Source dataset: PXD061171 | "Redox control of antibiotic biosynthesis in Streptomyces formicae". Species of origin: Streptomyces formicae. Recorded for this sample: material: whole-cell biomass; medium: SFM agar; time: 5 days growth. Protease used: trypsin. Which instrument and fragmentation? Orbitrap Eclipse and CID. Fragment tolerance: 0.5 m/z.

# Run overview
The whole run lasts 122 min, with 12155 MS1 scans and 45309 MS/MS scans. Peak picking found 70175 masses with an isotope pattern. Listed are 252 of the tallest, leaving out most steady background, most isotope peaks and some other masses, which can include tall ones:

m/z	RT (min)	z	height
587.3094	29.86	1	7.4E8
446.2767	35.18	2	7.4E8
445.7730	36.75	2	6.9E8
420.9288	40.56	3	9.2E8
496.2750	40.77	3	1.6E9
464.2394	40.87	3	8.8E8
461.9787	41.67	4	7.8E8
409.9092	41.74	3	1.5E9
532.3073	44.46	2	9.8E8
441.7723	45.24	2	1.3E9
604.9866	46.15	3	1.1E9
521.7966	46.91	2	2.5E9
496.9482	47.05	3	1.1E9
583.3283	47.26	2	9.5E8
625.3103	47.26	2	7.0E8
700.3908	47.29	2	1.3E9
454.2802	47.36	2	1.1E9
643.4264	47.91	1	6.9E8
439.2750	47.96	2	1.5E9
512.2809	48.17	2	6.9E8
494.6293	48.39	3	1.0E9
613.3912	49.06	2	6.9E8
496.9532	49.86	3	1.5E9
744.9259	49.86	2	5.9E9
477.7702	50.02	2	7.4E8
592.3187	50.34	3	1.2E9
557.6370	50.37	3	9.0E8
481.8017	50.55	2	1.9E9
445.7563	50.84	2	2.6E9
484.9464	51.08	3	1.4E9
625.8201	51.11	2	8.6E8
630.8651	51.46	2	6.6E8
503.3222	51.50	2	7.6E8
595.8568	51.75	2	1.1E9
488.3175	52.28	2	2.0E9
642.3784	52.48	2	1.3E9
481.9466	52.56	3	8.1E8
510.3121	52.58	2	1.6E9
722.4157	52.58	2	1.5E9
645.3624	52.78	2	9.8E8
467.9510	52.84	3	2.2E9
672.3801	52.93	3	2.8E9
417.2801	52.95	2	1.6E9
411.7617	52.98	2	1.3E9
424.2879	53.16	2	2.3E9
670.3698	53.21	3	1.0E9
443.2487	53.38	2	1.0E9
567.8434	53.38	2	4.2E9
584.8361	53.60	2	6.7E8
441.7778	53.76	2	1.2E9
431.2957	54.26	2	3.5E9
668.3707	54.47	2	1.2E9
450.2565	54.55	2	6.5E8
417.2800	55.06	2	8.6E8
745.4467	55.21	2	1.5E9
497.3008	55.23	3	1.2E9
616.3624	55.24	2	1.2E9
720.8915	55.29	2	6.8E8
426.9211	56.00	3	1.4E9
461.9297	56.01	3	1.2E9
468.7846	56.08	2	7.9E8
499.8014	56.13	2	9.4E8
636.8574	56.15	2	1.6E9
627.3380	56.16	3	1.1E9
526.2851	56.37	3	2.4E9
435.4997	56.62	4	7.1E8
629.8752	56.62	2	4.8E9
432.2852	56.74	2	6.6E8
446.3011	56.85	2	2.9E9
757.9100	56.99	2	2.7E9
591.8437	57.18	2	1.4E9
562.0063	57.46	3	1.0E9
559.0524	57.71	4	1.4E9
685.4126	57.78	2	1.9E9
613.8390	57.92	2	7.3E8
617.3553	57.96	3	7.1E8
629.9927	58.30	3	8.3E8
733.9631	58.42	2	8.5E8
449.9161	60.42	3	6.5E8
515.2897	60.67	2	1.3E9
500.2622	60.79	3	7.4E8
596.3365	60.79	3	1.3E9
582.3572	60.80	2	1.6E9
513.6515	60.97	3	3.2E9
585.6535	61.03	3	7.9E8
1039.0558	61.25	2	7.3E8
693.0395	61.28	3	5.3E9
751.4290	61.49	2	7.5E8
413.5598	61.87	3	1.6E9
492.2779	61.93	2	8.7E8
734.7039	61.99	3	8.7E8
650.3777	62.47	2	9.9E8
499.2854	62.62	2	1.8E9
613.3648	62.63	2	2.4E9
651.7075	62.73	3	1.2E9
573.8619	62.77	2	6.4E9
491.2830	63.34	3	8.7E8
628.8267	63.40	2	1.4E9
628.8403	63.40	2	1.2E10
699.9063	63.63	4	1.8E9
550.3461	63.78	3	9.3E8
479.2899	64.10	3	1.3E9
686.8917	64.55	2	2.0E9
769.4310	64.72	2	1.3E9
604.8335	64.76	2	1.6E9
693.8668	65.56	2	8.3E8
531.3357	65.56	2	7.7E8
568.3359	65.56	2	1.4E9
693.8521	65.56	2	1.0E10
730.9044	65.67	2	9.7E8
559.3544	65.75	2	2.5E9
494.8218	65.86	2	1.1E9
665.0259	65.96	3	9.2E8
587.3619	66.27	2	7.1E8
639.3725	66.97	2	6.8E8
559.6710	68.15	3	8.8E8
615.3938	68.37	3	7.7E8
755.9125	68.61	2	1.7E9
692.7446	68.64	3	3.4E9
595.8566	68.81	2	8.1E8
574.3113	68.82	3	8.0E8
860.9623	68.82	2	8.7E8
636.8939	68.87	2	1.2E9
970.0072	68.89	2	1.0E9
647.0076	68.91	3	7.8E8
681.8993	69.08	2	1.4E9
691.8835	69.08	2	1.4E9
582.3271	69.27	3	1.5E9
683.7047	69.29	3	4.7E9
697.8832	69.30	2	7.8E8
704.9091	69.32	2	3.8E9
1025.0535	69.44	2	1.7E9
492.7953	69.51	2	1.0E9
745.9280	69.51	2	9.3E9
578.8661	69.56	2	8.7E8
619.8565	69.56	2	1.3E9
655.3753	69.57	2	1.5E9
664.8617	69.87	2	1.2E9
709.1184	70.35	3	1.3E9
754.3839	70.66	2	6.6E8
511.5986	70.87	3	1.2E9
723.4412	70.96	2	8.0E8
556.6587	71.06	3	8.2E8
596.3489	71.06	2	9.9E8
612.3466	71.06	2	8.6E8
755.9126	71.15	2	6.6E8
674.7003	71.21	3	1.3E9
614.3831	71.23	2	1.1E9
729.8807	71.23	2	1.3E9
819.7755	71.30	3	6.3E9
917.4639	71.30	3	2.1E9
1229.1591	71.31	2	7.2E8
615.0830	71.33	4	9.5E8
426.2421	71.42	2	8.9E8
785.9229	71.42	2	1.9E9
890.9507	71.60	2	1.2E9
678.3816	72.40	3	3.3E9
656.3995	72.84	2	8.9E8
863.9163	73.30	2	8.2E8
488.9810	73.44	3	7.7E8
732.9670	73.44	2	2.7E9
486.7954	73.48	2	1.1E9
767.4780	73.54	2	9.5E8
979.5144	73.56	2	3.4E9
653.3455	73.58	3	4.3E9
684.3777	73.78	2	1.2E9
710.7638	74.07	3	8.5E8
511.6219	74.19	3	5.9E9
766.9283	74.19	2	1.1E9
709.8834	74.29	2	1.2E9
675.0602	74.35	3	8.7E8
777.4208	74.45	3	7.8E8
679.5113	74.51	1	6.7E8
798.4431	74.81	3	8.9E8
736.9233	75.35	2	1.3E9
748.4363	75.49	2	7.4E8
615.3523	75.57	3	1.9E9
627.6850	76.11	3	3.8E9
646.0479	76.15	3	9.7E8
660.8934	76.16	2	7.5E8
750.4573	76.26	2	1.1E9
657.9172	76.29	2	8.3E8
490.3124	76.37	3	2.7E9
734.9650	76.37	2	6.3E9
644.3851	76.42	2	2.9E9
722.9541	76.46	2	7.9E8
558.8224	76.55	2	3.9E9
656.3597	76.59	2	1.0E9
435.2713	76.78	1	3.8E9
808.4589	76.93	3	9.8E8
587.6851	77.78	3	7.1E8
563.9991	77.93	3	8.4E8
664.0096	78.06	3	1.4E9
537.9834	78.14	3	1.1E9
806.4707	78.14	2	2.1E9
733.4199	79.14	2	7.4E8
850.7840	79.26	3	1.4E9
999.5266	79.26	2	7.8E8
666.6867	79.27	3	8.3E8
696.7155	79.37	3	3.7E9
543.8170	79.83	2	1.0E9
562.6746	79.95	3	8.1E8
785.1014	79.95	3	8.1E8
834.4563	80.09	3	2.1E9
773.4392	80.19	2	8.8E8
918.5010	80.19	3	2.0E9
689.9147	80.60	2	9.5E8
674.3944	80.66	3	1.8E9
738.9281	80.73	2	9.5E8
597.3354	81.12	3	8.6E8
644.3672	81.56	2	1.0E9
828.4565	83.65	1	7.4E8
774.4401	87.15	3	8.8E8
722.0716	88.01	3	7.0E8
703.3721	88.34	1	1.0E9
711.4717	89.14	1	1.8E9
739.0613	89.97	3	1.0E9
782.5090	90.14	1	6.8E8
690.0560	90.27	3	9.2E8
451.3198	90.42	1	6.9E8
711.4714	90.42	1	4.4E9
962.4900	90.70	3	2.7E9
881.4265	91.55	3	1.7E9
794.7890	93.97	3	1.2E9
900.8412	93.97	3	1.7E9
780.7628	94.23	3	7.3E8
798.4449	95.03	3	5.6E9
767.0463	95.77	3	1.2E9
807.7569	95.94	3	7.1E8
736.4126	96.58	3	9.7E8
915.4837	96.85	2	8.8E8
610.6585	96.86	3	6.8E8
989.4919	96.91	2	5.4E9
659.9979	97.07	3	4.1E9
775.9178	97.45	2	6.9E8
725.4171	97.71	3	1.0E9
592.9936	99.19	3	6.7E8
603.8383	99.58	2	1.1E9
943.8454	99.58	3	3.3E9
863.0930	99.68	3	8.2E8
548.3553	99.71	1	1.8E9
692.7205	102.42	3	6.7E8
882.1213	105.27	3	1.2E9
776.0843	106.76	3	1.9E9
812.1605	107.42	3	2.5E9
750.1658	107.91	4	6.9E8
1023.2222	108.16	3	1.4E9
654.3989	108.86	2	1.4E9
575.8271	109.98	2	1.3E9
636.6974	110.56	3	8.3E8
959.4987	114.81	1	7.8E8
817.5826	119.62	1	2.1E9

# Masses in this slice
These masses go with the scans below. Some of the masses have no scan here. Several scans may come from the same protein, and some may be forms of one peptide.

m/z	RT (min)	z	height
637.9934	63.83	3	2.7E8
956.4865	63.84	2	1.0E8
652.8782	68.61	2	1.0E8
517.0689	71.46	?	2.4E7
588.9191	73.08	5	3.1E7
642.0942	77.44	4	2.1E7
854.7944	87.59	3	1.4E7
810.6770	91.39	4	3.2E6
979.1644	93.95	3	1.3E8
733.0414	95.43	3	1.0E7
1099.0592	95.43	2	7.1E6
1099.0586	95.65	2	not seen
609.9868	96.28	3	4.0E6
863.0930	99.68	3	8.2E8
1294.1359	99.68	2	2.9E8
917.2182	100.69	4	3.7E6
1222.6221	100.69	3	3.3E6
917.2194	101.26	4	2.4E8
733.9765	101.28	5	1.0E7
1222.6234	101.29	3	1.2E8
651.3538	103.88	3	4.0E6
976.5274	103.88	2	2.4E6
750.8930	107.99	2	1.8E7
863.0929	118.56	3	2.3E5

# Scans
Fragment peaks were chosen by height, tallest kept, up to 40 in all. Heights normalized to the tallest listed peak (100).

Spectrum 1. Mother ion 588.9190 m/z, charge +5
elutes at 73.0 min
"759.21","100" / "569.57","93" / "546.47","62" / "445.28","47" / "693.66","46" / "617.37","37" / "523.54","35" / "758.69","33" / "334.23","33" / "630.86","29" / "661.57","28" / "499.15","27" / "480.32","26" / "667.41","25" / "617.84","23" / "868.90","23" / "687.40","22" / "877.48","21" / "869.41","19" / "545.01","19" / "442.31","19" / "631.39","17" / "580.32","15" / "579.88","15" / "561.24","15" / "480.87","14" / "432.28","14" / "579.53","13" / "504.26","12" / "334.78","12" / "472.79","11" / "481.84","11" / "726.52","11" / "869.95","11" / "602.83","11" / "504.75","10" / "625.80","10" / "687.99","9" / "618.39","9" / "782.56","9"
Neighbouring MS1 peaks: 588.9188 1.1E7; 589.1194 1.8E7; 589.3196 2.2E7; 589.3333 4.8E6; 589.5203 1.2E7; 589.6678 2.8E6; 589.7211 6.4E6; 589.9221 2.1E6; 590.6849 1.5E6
Sequence: (tmtpro)-HGPAPVVELPEHIGDEARPAIFER
Posterior probability: 99%
From: Dienelactone hydrolase family (KY5_7670, A0A291QMA6)
Fragment assignments:
480.32	y8²⁺
545.01	y9²⁺
630.86	y11²⁺
687.40	y12²⁺
868.90	y15²⁺
693.66	y18³⁺
442.31	b1
499.15	b2
667.41	b4
334.23	b4²⁺
432.28	b6²⁺
546.47	b8²⁺
523.54	b12³⁺
561.24	b13³⁺
661.57	b16³⁺
617.37	y16³⁺ or y5-H2O

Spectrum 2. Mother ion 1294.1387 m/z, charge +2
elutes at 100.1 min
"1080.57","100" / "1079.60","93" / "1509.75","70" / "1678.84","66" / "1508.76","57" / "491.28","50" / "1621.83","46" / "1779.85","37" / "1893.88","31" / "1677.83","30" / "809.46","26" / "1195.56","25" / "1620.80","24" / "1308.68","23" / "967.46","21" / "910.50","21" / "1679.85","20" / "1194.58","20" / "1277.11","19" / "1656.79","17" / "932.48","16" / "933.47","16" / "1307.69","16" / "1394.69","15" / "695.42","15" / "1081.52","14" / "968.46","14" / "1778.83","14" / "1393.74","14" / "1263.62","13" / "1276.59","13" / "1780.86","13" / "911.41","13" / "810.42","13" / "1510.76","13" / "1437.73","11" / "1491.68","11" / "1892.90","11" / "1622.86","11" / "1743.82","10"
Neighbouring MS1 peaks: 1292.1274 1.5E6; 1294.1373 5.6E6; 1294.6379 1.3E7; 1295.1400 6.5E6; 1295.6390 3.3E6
Sequence: (tmtpro)-ADGFNTGPSELDFSWEILER
Posterior probability: 90%
From: DUF676 domain-containing protein (KY5_3666, A0A291QB45)
Fragment assignments:
932.48	y7
1079.60	y8
1194.58	y9
1307.69	y10
1620.80	y13
1677.83	y14
1778.83	y15
1892.90	y16
491.28	b2
695.42	b4
809.46	b5
910.50	b6
967.46	b7
1393.74	b11
1508.76	b12
1263.62	b10-NH3
1491.68	b12-NH3
810.42	b5 iso1
911.41	b6 iso1
968.46	b7 iso1
1394.69	b11 iso1

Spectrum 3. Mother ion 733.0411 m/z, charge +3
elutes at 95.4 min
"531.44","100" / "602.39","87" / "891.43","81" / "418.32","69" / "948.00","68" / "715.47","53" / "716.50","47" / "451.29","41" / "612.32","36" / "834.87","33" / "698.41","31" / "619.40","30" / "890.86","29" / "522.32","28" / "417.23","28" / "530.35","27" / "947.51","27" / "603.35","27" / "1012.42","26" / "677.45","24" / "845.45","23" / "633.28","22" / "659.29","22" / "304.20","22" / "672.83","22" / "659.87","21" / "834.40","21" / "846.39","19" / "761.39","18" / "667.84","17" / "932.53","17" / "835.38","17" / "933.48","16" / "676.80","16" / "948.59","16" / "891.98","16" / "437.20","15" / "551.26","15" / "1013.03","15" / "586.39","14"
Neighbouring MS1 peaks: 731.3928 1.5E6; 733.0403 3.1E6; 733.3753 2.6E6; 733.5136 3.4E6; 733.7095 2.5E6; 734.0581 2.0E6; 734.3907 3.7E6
Sequence: (tmtpro)-NTGPSELDFSWEILER
Posterior probability: 99%
From: DUF676 domain-containing protein (KY5_3666, A0A291QB45)
Fragment assignments:
304.20	y2
417.23	y3
530.35	y4
659.29	y5
845.45	y6
932.53	y7
761.39	b5
633.28	b9²⁺
676.80	b10²⁺
834.87	b12²⁺
891.43	b13²⁺
947.51	b14²⁺
667.84	b10-H2O²⁺

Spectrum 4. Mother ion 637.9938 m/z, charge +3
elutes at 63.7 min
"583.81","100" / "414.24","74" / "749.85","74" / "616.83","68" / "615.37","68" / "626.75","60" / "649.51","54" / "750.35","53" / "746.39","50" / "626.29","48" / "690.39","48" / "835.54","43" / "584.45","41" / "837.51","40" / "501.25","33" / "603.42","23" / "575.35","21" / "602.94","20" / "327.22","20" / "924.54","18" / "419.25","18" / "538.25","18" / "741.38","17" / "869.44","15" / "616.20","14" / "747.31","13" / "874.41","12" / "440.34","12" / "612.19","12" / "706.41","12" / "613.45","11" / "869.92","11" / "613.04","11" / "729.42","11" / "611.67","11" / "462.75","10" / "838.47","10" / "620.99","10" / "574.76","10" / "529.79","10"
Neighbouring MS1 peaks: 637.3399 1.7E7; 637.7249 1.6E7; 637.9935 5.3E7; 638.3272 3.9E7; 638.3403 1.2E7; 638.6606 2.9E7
Sequence: (tmtpro)-LNSAFSNQMNSPAAR
Posterior probability: 99%
From: DUF676 domain-containing protein (KY5_3666, A0A291QB45)
Fragment assignments:
414.24	y4
501.25	y5
615.37	y6
746.39	y7
874.41	y8
538.25	y10²⁺
612.19	y11²⁺
690.39	b4
837.51	b5
924.54	b6
583.81	b8²⁺
649.51	b9²⁺
706.41	b10²⁺
749.85	b11²⁺
869.44	b14²⁺
602.94	y11-H2O²⁺
616.20	y6 iso1
747.31	y7 iso1
838.47	b5 iso1

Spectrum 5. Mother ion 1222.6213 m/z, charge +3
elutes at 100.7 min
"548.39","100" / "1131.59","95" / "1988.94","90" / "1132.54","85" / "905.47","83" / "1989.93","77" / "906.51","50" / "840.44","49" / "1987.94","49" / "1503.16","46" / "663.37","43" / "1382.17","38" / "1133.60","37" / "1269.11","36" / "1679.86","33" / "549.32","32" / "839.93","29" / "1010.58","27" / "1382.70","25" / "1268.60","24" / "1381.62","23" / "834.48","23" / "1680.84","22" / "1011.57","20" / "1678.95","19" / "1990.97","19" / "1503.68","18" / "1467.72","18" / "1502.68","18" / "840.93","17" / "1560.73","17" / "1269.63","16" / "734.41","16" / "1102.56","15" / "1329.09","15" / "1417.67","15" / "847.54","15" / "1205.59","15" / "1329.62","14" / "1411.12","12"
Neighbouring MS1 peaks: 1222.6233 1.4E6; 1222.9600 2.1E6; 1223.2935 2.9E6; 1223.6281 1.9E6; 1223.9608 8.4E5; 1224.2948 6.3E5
Sequence: (tmtpro)-EVTEAAPEPDDEWTLPGGTAWVYLADPK(tmtpro)
Posterior probability: 90%
From: DUF676 domain-containing protein (KY5_3666, A0A291QB45)
Fragment assignments:
548.39	y2
663.37	y3
734.41	y4
847.54	y5
1010.58	y6
1467.72	y10
1678.95	y13
840.44	y13²⁺
1268.60	y20²⁺
1381.62	y22²⁺
834.48	b5
905.47	b6
1131.59	b8
1987.94	b15
1329.09	b22²⁺
1502.68	b25²⁺
549.32	y2 iso1
906.51	b6 iso1
1011.57	y6 iso1
1132.54	b8 iso1

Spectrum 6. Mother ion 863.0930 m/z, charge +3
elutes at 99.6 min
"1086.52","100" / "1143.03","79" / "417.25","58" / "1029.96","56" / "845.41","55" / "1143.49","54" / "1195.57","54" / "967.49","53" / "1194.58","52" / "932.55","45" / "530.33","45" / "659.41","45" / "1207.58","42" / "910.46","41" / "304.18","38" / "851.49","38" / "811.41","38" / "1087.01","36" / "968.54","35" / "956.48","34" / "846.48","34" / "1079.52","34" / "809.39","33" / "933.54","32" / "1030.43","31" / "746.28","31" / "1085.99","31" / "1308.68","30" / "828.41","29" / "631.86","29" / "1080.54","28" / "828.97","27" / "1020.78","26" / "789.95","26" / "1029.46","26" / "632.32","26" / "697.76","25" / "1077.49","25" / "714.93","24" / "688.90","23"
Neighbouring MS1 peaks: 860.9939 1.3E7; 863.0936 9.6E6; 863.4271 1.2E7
Same neutral mass as scan 2, at another charge. Shared peaks include that scan's b5, b6, b7, y7, y8 and y9.
Sequence: (tmtpro)-ADGFNTGPSELDFSWEILER
Posterior probability: 99%
From: DUF676 domain-containing protein (KY5_3666, A0A291QB45)
Fragment assignments:
304.18	y2
417.25	y3
530.33	y4
659.41	y5
845.41	y6
932.55	y7
1079.52	y8
1194.58	y9
809.39	b5
910.46	b6
967.49	b7
697.76	b11²⁺
1029.96	b16²⁺
1085.99	b17²⁺
1143.03	b18²⁺
1207.58	b19²⁺
631.86	b10-H2O²⁺
828.41	b13²⁺ or y6-NH3
1020.78	y17²⁺ or b16-H2O²⁺
1077.49	b17-H2O²⁺ or b17-NH3²⁺
846.48	y6 iso1
933.54	y7 iso1
968.54	b7 iso1
1080.54	y8 iso1

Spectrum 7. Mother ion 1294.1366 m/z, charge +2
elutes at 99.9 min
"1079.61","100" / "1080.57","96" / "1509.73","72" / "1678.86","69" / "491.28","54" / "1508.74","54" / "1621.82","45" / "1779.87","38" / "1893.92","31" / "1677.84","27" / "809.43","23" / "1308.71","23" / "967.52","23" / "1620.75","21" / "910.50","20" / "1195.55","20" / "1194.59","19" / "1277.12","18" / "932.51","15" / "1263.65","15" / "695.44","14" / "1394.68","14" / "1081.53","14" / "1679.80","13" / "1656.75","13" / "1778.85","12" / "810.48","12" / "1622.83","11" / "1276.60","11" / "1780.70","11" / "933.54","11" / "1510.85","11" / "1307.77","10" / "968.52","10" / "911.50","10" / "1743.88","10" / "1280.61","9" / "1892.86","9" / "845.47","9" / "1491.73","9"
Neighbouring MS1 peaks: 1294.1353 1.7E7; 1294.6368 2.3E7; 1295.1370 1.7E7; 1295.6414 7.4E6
The same neutral mass as scan 6, in a different charge state and at about the same time. The peaks in common include scan 6's b5, b6, b7, y6, y7, y8 and y9.
Sequence: (tmtpro)-ADGFNTGPSELDFSWEILER
Posterior probability: 99%
From: DUF676 domain-containing protein (KY5_3666, A0A291QB45)
Fragment assignments:
845.47	y6
932.51	y7
1079.61	y8
1194.59	y9
1307.77	y10
1620.75	y13
1677.84	y14
1778.85	y15
1892.86	y16
491.28	b2
695.44	b4
809.43	b5
910.50	b6
967.52	b7
1280.61	b10
1508.74	b12
1263.65	b10-NH3
1491.73	b12-NH3
810.48	b5 iso1
911.50	b6 iso1
933.54	y7 iso1
968.52	b7 iso1

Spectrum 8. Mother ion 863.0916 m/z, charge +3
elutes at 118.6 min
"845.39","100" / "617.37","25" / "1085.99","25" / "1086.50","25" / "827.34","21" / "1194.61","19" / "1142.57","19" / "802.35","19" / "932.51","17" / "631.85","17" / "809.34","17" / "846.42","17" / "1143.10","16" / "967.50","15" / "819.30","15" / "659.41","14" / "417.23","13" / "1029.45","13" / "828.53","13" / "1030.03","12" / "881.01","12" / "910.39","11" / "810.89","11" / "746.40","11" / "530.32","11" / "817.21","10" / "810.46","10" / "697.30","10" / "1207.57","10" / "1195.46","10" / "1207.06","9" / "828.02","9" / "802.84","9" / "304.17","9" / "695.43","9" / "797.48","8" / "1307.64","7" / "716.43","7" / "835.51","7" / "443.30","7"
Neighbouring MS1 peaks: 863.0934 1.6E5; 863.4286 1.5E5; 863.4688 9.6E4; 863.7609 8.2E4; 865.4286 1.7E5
The same precursor as scan 6, but 19 min later. Shared peaks include scan 6's b19²⁺, y2, y3, y4, y5, y6, y7 and y9.
Sequence: (tmtpro)-ADGFNTGPSELDFSWEILER
Posterior probability: 99%
From: DUF676 domain-containing protein (KY5_3666, A0A291QB45)
Fragment assignments:
304.17	y2
417.23	y3
530.32	y4
659.41	y5
845.39	y6
932.51	y7
1194.61	y9
1307.64	y10
810.89	y13²⁺
695.43	b4
809.34	b5
910.39	b6
967.50	b7
697.30	b11²⁺
1029.45	b16²⁺
1085.99	b17²⁺
1142.57	b18²⁺
1207.57	b19²⁺
827.34	y6-H2O
881.01	y15-H2O²⁺
631.85	b10-H2O²⁺
810.46	b5 iso1
846.42	y6 iso1
1195.46	y9 iso1

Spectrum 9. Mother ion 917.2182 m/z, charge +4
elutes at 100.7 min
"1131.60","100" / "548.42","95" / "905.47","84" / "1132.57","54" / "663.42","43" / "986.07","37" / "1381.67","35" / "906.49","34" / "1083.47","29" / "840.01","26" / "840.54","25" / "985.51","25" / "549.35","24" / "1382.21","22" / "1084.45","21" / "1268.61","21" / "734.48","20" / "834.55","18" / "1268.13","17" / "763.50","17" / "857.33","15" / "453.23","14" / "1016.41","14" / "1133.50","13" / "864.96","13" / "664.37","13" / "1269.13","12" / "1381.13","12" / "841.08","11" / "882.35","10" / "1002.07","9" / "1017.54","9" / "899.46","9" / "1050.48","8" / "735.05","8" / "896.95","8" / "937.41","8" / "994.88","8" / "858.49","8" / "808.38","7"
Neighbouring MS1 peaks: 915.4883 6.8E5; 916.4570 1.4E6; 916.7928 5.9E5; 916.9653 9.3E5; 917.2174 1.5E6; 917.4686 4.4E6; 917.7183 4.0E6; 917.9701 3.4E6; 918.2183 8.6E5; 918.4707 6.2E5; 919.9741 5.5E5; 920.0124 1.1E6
The same neutral mass as scan 5, at another charge and at about the same time. Recurring here: scan 5's b6, b8, y2, y3, y4, y13²⁺, y20²⁺ and y22²⁺.
Sequence: (tmtpro)-EVTEAAPEPDDEWTLPGGTAWVYLADPK(tmtpro)
Posterior probability: 90%
From: DUF676 domain-containing protein (KY5_3666, A0A291QB45)
Fragment assignments:
548.42	y2
663.42	y3
734.48	y4
840.01	y13²⁺
896.95	y14²⁺
1268.61	y20²⁺
1381.67	y22²⁺
763.50	b4
834.55	b5
905.47	b6
1131.60	b8
994.88	b15²⁺
985.51	b15-H2O²⁺ or b7-NH3
549.35	y2 iso1
664.37	y3 iso1
906.49	b6 iso1
1132.57	b8 iso1

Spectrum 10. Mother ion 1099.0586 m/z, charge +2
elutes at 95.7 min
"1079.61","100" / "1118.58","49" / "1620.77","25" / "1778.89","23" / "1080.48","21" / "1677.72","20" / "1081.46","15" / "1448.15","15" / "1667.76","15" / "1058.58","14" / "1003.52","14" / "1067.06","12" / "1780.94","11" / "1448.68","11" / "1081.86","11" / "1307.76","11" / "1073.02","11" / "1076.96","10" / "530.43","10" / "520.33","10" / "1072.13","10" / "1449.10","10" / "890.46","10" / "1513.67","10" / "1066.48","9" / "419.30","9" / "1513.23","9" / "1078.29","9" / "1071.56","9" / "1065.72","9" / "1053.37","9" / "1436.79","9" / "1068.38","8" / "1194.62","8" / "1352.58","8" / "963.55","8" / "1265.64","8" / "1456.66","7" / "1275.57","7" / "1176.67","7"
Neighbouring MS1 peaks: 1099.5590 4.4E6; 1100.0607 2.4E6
Against scan 8, the neutral mass is about 390.15 Da lighter. Shared peaks include that scan's y4, y9 and y10. Shifted by that mass: scan 8's b5 to 419.30 (b1 here), b6 to 520.33 (b2 here).
Sequence: (tmtpro)-NTGPSELDFSWEILER
Posterior probability: 99%
From: DUF676 domain-containing protein (KY5_3666, A0A291QB45)
Fragment assignments:
530.43	y4
1079.61	y8
1194.62	y9
1307.76	y10
1436.79	y11
1620.77	y13
1677.72	y14
1778.89	y15
419.30	b1
520.33	b2
890.46	b6
1003.52	b7
1118.58	b8
1265.64	b9
1352.58	b10
1667.76	b12
1780.94	b13
1176.67	y9-H2O
1080.48	y8 iso1

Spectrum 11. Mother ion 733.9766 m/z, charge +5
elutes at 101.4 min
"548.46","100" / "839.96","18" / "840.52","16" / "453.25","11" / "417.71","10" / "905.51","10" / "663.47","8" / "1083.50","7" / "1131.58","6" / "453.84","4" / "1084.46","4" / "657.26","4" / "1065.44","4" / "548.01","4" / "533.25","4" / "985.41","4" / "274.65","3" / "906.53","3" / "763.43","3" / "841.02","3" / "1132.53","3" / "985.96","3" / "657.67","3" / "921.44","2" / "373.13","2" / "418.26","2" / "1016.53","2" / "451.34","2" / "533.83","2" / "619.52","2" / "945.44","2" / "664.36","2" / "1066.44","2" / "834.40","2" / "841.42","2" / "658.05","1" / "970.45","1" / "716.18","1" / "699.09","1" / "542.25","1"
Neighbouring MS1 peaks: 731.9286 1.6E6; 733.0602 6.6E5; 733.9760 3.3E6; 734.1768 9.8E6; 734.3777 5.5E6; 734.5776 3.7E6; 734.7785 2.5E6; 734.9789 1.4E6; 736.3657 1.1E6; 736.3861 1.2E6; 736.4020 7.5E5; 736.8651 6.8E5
The same neutral mass as scan 9, in a different charge state. Shared peaks include that scan's b4, b6, b8, y2, y3 and y13²⁺.
Sequence: (tmtpro)-EVTEAAPEPDDEWTLPGGTAWVYLADPK(tmtpro)
Posterior probability: 90%
From: DUF676 domain-containing protein (KY5_3666, A0A291QB45)
Fragment assignments:
451.34	y1
548.46	y2
274.65	y2²⁺
663.47	y3
839.96	y13²⁺
533.25	b2
763.43	b4
417.71	b5²⁺
905.51	b6
453.25	b6²⁺
1131.58	b8
664.36	y3 iso1
906.53	b6 iso1
1132.53	b8 iso1

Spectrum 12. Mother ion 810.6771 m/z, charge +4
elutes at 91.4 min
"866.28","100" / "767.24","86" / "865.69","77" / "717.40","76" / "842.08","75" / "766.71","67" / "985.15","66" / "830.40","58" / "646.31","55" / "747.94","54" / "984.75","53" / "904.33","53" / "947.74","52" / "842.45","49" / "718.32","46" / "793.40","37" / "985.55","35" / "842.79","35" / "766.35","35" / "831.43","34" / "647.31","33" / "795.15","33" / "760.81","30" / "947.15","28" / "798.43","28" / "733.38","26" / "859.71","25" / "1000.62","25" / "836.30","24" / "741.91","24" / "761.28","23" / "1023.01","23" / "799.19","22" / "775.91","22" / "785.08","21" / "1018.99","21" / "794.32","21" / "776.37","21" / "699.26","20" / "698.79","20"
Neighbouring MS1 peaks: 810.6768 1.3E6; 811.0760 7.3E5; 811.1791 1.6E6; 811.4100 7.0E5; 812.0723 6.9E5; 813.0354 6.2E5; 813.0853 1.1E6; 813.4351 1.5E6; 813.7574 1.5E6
Sequence: (tmtpro)-IHTSGLPEVDGAPGGTLEGFGILADELNR
Posterior probability: 60%
From: DUF676 domain-containing protein (KY5_3666, A0A291QB45), if the peptide is right
Fragment assignments:
646.31	y5
717.40	y6
830.40	y7
1000.62	y9
1018.99	b18²⁺
699.26	y6-H2O
718.32	y6 iso1

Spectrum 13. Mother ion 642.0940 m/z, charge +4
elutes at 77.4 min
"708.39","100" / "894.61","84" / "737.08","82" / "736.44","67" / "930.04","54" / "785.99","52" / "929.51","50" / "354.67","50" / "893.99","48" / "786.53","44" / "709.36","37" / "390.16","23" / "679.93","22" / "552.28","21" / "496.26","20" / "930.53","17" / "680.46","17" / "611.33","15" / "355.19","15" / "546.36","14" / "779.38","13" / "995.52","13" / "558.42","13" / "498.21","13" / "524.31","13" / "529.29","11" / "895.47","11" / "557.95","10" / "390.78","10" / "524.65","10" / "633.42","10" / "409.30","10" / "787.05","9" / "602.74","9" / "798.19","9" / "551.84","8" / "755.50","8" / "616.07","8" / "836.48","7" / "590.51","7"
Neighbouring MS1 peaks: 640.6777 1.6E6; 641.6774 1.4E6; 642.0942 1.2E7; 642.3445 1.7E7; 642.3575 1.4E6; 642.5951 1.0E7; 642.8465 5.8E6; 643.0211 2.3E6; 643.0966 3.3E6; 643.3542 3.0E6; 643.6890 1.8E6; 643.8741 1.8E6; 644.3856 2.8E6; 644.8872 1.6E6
Sequence: (tmtpro)-VAAVAGFHPGFIVTDAPDSPHR
Posterior probability: 99%
From: Dienelactone hydrolase family (KY5_7670, A0A291QMA6)
Fragment assignments:
409.30	y3
496.26	y4
611.33	y5
708.39	y6
354.67	y6²⁺
779.38	y7
390.16	y7²⁺
995.52	y9
546.36	b3
529.29	b8²⁺
679.93	b11²⁺
736.44	b12²⁺
785.99	b13²⁺
836.48	b14²⁺
893.99	b15²⁺
929.51	b16²⁺
755.50	b6-H2O
709.36	y6 iso1

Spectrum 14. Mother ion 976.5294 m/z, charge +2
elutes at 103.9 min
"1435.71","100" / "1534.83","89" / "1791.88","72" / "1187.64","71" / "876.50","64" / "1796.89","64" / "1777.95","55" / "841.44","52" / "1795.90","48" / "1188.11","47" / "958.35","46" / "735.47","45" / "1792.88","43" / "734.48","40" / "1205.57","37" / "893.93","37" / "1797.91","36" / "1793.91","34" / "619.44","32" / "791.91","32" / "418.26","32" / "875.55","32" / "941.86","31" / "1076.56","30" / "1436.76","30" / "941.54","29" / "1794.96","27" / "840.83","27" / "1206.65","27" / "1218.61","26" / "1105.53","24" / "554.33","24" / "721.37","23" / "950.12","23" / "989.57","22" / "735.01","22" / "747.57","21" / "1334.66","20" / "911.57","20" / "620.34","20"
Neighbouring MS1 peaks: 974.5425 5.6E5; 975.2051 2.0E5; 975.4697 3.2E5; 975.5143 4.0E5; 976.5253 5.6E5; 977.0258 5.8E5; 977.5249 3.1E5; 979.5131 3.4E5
Sequence: (tmtpro)-LVTEELC(cam)TWILDR
Posterior probability: 99%
From: DUF676 domain-containing protein (KY5_3666, A0A291QB45)
Fragment assignments:
1076.56	y8
1205.57	y9
1334.66	y10
1435.71	y11
1534.83	y12
418.26	b1
747.57	b4
876.50	b5
989.57	b6
1436.76	b9
1777.95	b12
1206.65	y9 iso1

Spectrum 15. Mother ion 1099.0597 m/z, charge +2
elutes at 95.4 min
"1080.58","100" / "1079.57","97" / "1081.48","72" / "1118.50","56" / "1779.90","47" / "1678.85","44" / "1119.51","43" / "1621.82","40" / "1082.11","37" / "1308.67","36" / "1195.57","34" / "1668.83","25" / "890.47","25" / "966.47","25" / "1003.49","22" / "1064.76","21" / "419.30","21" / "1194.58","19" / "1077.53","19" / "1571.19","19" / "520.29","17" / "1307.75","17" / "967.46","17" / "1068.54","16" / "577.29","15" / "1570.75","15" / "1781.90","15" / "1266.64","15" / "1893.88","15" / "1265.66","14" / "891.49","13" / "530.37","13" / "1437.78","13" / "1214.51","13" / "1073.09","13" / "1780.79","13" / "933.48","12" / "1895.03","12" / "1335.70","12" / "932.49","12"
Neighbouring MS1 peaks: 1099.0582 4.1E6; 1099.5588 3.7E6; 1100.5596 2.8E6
The same precursor as scan 10 and at about the same time. Shared peaks include scan 10's b6, b7, b8, b9, y4, y8, y9 and y10.
Sequence: (tmtpro)-NTGPSELDFSWEILER
Posterior probability: 99%
From: DUF676 domain-containing protein (KY5_3666, A0A291QB45)
Fragment assignments:
530.37	y4
932.49	y7
1079.57	y8
1194.58	y9
1307.75	y10
419.30	b1
520.29	b2
577.29	b3
890.47	b6
1003.49	b7
1118.50	b8
1265.66	b9
1893.88	b14
1335.70	b10-NH3
891.49	b6 iso1
1119.51	b8 iso1
1895.03	b14 iso1

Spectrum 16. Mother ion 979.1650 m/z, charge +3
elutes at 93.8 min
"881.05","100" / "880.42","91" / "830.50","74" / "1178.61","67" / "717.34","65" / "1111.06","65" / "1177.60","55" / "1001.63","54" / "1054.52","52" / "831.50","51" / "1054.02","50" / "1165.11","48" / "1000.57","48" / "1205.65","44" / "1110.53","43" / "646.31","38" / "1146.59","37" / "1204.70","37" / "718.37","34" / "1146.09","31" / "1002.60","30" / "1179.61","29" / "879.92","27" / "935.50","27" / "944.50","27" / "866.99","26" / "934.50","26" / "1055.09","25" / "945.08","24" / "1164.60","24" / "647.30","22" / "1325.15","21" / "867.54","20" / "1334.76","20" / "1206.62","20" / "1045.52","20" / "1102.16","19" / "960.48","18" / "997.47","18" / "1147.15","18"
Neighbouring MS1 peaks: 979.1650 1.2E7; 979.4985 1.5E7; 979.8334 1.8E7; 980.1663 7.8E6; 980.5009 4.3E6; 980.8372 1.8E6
Sequence: IHTSGLPEVDGAPGGTLEGFGILADELNR
Posterior probability: 90%
From: DUF676 domain-containing protein (KY5_3666, A0A291QB45)
Fragment assignments:
646.31	y5
717.34	y6
830.50	y7
1000.57	y9
1204.70	y11
880.42	y17²⁺
1001.63	y20²⁺
934.50	b9
1177.60	b12
997.47	b21²⁺
1054.02	b22²⁺
1110.53	b23²⁺
718.37	y6 iso1

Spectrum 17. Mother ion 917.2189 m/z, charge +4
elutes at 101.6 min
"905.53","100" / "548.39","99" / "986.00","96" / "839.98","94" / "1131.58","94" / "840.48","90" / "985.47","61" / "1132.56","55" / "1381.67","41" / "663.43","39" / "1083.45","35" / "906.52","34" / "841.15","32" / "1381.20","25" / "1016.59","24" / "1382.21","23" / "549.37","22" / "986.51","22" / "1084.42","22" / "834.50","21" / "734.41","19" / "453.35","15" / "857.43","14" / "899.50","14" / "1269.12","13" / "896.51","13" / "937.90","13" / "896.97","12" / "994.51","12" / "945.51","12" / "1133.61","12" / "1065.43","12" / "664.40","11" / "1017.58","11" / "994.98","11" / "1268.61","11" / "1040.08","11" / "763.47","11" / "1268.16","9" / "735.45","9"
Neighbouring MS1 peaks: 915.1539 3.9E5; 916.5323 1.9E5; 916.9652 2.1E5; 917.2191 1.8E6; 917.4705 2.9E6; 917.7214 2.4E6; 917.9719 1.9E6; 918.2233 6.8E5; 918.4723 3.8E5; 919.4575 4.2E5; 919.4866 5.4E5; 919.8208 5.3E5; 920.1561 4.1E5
Same neutral mass as scan 11, at another charge and at about the same time. Recurring here: that scan's b4, b6, b6²⁺, b8, y2, y3 and y13²⁺.
Sequence: (tmtpro)-EVTEAAPEPDDEWTLPGGTAWVYLADPK(tmtpro)
Posterior probability: 90%
From: DUF676 domain-containing protein (KY5_3666, A0A291QB45)
Fragment assignments:
548.39	y2
663.43	y3
734.41	y4
839.98	y13²⁺
896.51	y14²⁺
1040.08	y16²⁺
1268.61	y20²⁺
1381.67	y22²⁺
763.47	b4
834.50	b5
905.53	b6
453.35	b6²⁺
1131.58	b8
994.51	b15²⁺
985.47	b15-H2O²⁺
549.37	y2 iso1
664.40	y3 iso1
906.52	b6 iso1
1132.56	b8 iso1

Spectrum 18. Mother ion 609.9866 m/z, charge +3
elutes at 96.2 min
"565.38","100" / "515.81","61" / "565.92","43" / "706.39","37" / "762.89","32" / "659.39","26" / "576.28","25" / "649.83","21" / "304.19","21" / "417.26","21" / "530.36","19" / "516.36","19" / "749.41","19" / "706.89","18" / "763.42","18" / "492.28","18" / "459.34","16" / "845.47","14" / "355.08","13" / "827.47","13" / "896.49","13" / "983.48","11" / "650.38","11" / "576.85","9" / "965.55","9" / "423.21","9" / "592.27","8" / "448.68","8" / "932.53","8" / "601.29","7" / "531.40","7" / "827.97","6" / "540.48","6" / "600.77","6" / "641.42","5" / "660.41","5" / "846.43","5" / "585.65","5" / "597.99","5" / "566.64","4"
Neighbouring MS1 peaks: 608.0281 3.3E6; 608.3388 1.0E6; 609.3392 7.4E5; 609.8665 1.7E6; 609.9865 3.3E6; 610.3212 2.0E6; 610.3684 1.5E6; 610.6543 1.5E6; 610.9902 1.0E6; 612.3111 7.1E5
Against scan 3, this peptide measures about 369.16 Da lighter. Shared peaks include scan 3's y2, y3, y4, y5, y6 and y7. Moved by the same mass, divided by the ion's charge: that scan's b10²⁺ to 492.28 (b6²⁺ here), b12²⁺ to 649.83 (b8²⁺ here), b13²⁺ to 706.39 (b9²⁺ here), b14²⁺ to 762.89 (b10²⁺ here).
Sequence: (tmtpro)-SELDFSWEILER
Posterior probability: 99%
From: DUF676 domain-containing protein (KY5_3666, A0A291QB45)
Fragment assignments:
304.19	y2
417.26	y3
530.36	y4
659.39	y5
845.47	y6
423.21	y6²⁺
932.53	y7
540.48	y8²⁺
597.99	y9²⁺
749.41	b4
896.49	b5
983.48	b6
492.28	b6²⁺
649.83	b8²⁺
706.39	b9²⁺
762.89	b10²⁺
965.55	b6-H2O
576.28	b7-H2O²⁺
827.47	b11²⁺ or y6-H2O
660.41	y5 iso1
846.43	y6 iso1

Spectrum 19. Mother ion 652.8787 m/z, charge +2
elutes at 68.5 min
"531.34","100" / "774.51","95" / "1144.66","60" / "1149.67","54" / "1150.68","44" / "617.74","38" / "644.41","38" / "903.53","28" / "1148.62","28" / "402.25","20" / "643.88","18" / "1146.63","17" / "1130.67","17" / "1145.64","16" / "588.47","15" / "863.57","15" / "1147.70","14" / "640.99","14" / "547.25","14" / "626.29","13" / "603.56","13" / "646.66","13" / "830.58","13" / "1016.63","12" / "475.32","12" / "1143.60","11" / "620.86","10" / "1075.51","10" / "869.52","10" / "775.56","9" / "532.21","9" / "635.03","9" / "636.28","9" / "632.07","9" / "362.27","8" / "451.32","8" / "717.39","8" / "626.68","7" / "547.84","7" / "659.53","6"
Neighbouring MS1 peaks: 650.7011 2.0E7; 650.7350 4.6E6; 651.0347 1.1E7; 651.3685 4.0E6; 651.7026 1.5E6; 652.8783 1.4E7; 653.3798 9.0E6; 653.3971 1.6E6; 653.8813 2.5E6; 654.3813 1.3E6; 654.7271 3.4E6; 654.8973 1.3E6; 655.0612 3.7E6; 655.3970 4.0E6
Sequence: (tmtpro)-GILADELNR
Posterior probability: 99%
From: DUF676 domain-containing protein (KY5_3666, A0A291QB45)
Fragment assignments:
402.25	y3
531.34	y4
717.39	y6
830.58	y7
362.27	b1
475.32	b2
588.47	b3
659.53	b4
774.51	b5
903.53	b6
1016.63	b7
1130.67	b8
643.88	precursor-H2O²⁺
532.21	y4 iso1
775.56	b5 iso1

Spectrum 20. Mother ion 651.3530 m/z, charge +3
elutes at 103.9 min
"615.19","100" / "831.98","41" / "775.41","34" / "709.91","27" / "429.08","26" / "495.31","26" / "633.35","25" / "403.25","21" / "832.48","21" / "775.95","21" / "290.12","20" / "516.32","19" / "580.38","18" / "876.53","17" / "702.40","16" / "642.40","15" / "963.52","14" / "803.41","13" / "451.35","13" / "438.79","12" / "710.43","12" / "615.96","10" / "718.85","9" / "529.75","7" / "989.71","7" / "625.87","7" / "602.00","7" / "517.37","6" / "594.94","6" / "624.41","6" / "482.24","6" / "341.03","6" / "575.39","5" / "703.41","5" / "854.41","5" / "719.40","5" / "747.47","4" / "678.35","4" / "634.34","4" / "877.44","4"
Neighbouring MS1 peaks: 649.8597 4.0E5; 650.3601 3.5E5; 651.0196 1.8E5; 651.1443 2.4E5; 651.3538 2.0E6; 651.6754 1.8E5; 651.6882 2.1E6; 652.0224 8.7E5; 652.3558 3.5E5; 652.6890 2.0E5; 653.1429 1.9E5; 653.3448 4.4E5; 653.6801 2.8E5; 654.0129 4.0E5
Same neutral mass as scan 14, at another charge and at about the same time. The peaks in common include that scan's b4, b5 and b6.
Sequence: (tmtpro)-LVTEELC(cam)TWILDR
Posterior probability: 99%
From: DUF676 domain-containing protein (KY5_3666, A0A291QB45)
Fragment assignments:
290.12	y2
403.25	y3
516.32	y4
702.40	y5
803.41	y6
963.52	y7
482.24	y7²⁺
747.47	b4
876.53	b5
438.79	b5²⁺
989.71	b6
495.31	b6²⁺
575.39	b7²⁺
625.87	b8²⁺
775.41	b10²⁺
831.98	b11²⁺
529.75	y8-H2O²⁺
703.41	y5 iso1
877.44	b5 iso1

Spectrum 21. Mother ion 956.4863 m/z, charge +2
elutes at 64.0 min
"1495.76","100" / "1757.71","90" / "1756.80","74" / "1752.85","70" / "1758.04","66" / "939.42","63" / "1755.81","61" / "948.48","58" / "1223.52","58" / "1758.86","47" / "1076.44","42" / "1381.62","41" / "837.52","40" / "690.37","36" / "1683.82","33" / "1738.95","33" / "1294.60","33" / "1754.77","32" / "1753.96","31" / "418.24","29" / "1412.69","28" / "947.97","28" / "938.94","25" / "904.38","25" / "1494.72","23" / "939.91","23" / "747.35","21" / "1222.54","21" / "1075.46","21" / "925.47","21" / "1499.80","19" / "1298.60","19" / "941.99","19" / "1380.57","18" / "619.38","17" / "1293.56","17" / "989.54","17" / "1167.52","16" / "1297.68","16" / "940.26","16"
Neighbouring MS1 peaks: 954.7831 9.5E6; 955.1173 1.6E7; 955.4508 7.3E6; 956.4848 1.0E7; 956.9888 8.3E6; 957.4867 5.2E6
Sequence: (tmtpro)-LNSAFSNQMNSPAAR
Posterior probability: 90%
From: DUF676 domain-containing protein (KY5_3666, A0A291QB45)
Fragment assignments:
1075.46	y10
1222.54	y11
1293.56	y12
1380.57	y13
1494.72	y14
418.24	b1
619.38	b3
690.37	b4
837.52	b5
1297.68	b9

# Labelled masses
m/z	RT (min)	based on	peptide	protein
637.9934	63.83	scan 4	(tmtpro)-LNSAFSNQMNSPAAR	DUF676 domain-containing protein (A0A291QB45)
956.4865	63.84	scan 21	(tmtpro)-LNSAFSNQMNSPAAR	DUF676 domain-containing protein (A0A291QB45)
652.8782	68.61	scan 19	(tmtpro)-GILADELNR	DUF676 domain-containing protein (A0A291QB45)
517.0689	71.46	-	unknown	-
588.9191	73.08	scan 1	(tmtpro)-HGPAPVVELPEHIGDEARPAIFER	Dienelactone hydrolase family (A0A291QMA6)
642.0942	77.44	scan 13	(tmtpro)-VAAVAGFHPGFIVTDAPDSPHR	Dienelactone hydrolase family (A0A291QMA6)
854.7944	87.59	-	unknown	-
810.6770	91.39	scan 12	(tmtpro)-IHTSGLPEVDGAPGGTLEGFGILADELNR (uncertain)	DUF676 domain-containing protein (A0A291QB45), if the peptide is right
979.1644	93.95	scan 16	IHTSGLPEVDGAPGGTLEGFGILADELNR	DUF676 domain-containing protein (A0A291QB45)
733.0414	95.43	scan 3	(tmtpro)-NTGPSELDFSWEILER	DUF676 domain-containing protein (A0A291QB45)
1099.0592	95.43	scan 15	(tmtpro)-NTGPSELDFSWEILER	DUF676 domain-containing protein (A0A291QB45)
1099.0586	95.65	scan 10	(tmtpro)-NTGPSELDFSWEILER	DUF676 domain-containing protein (A0A291QB45)
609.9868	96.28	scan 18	(tmtpro)-SELDFSWEILER	DUF676 domain-containing protein (A0A291QB45)
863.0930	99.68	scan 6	(tmtpro)-ADGFNTGPSELDFSWEILER	DUF676 domain-containing protein (A0A291QB45)
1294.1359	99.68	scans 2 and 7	(tmtpro)-ADGFNTGPSELDFSWEILER	DUF676 domain-containing protein (A0A291QB45)
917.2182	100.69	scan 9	(tmtpro)-EVTEAAPEPDDEWTLPGGTAWVYLADPK(tmtpro)	DUF676 domain-containing protein (A0A291QB45)
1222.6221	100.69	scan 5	(tmtpro)-EVTEAAPEPDDEWTLPGGTAWVYLADPK(tmtpro)	DUF676 domain-containing protein (A0A291QB45)
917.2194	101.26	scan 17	(tmtpro)-EVTEAAPEPDDEWTLPGGTAWVYLADPK(tmtpro)	DUF676 domain-containing protein (A0A291QB45)
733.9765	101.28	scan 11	(tmtpro)-EVTEAAPEPDDEWTLPGGTAWVYLADPK(tmtpro)	DUF676 domain-containing protein (A0A291QB45)
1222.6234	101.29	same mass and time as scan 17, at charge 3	(tmtpro)-EVTEAAPEPDDEWTLPGGTAWVYLADPK(tmtpro)	DUF676 domain-containing protein (A0A291QB45)
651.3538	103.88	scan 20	(tmtpro)-LVTEELC(cam)TWILDR	DUF676 domain-containing protein (A0A291QB45)
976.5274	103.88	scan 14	(tmtpro)-LVTEELC(cam)TWILDR	DUF676 domain-containing protein (A0A291QB45)
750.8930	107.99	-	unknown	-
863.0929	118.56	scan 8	(tmtpro)-ADGFNTGPSELDFSWEILER	DUF676 domain-containing protein (A0A291QB45)

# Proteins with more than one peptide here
- Scans 1 and 13: 2 peptides of Dienelactone hydrolase family (KY5_7670, A0A291QMA6). These scans cover residues 92-115 and 173-194 of its 275 residues.
- Scans 2, 3, 4, 5, 6, 7, 8, 9, 10, 11, 14, 15, 16, 17, 18, 19, 20 and 21: 8 peptides of DUF676 domain-containing protein (KY5_3666, A0A291QB45). These scans cover residues 33-60, 70-89, 198-212, 309-337 and 399-411 of its 413 residues. Scan 12 may belong here too.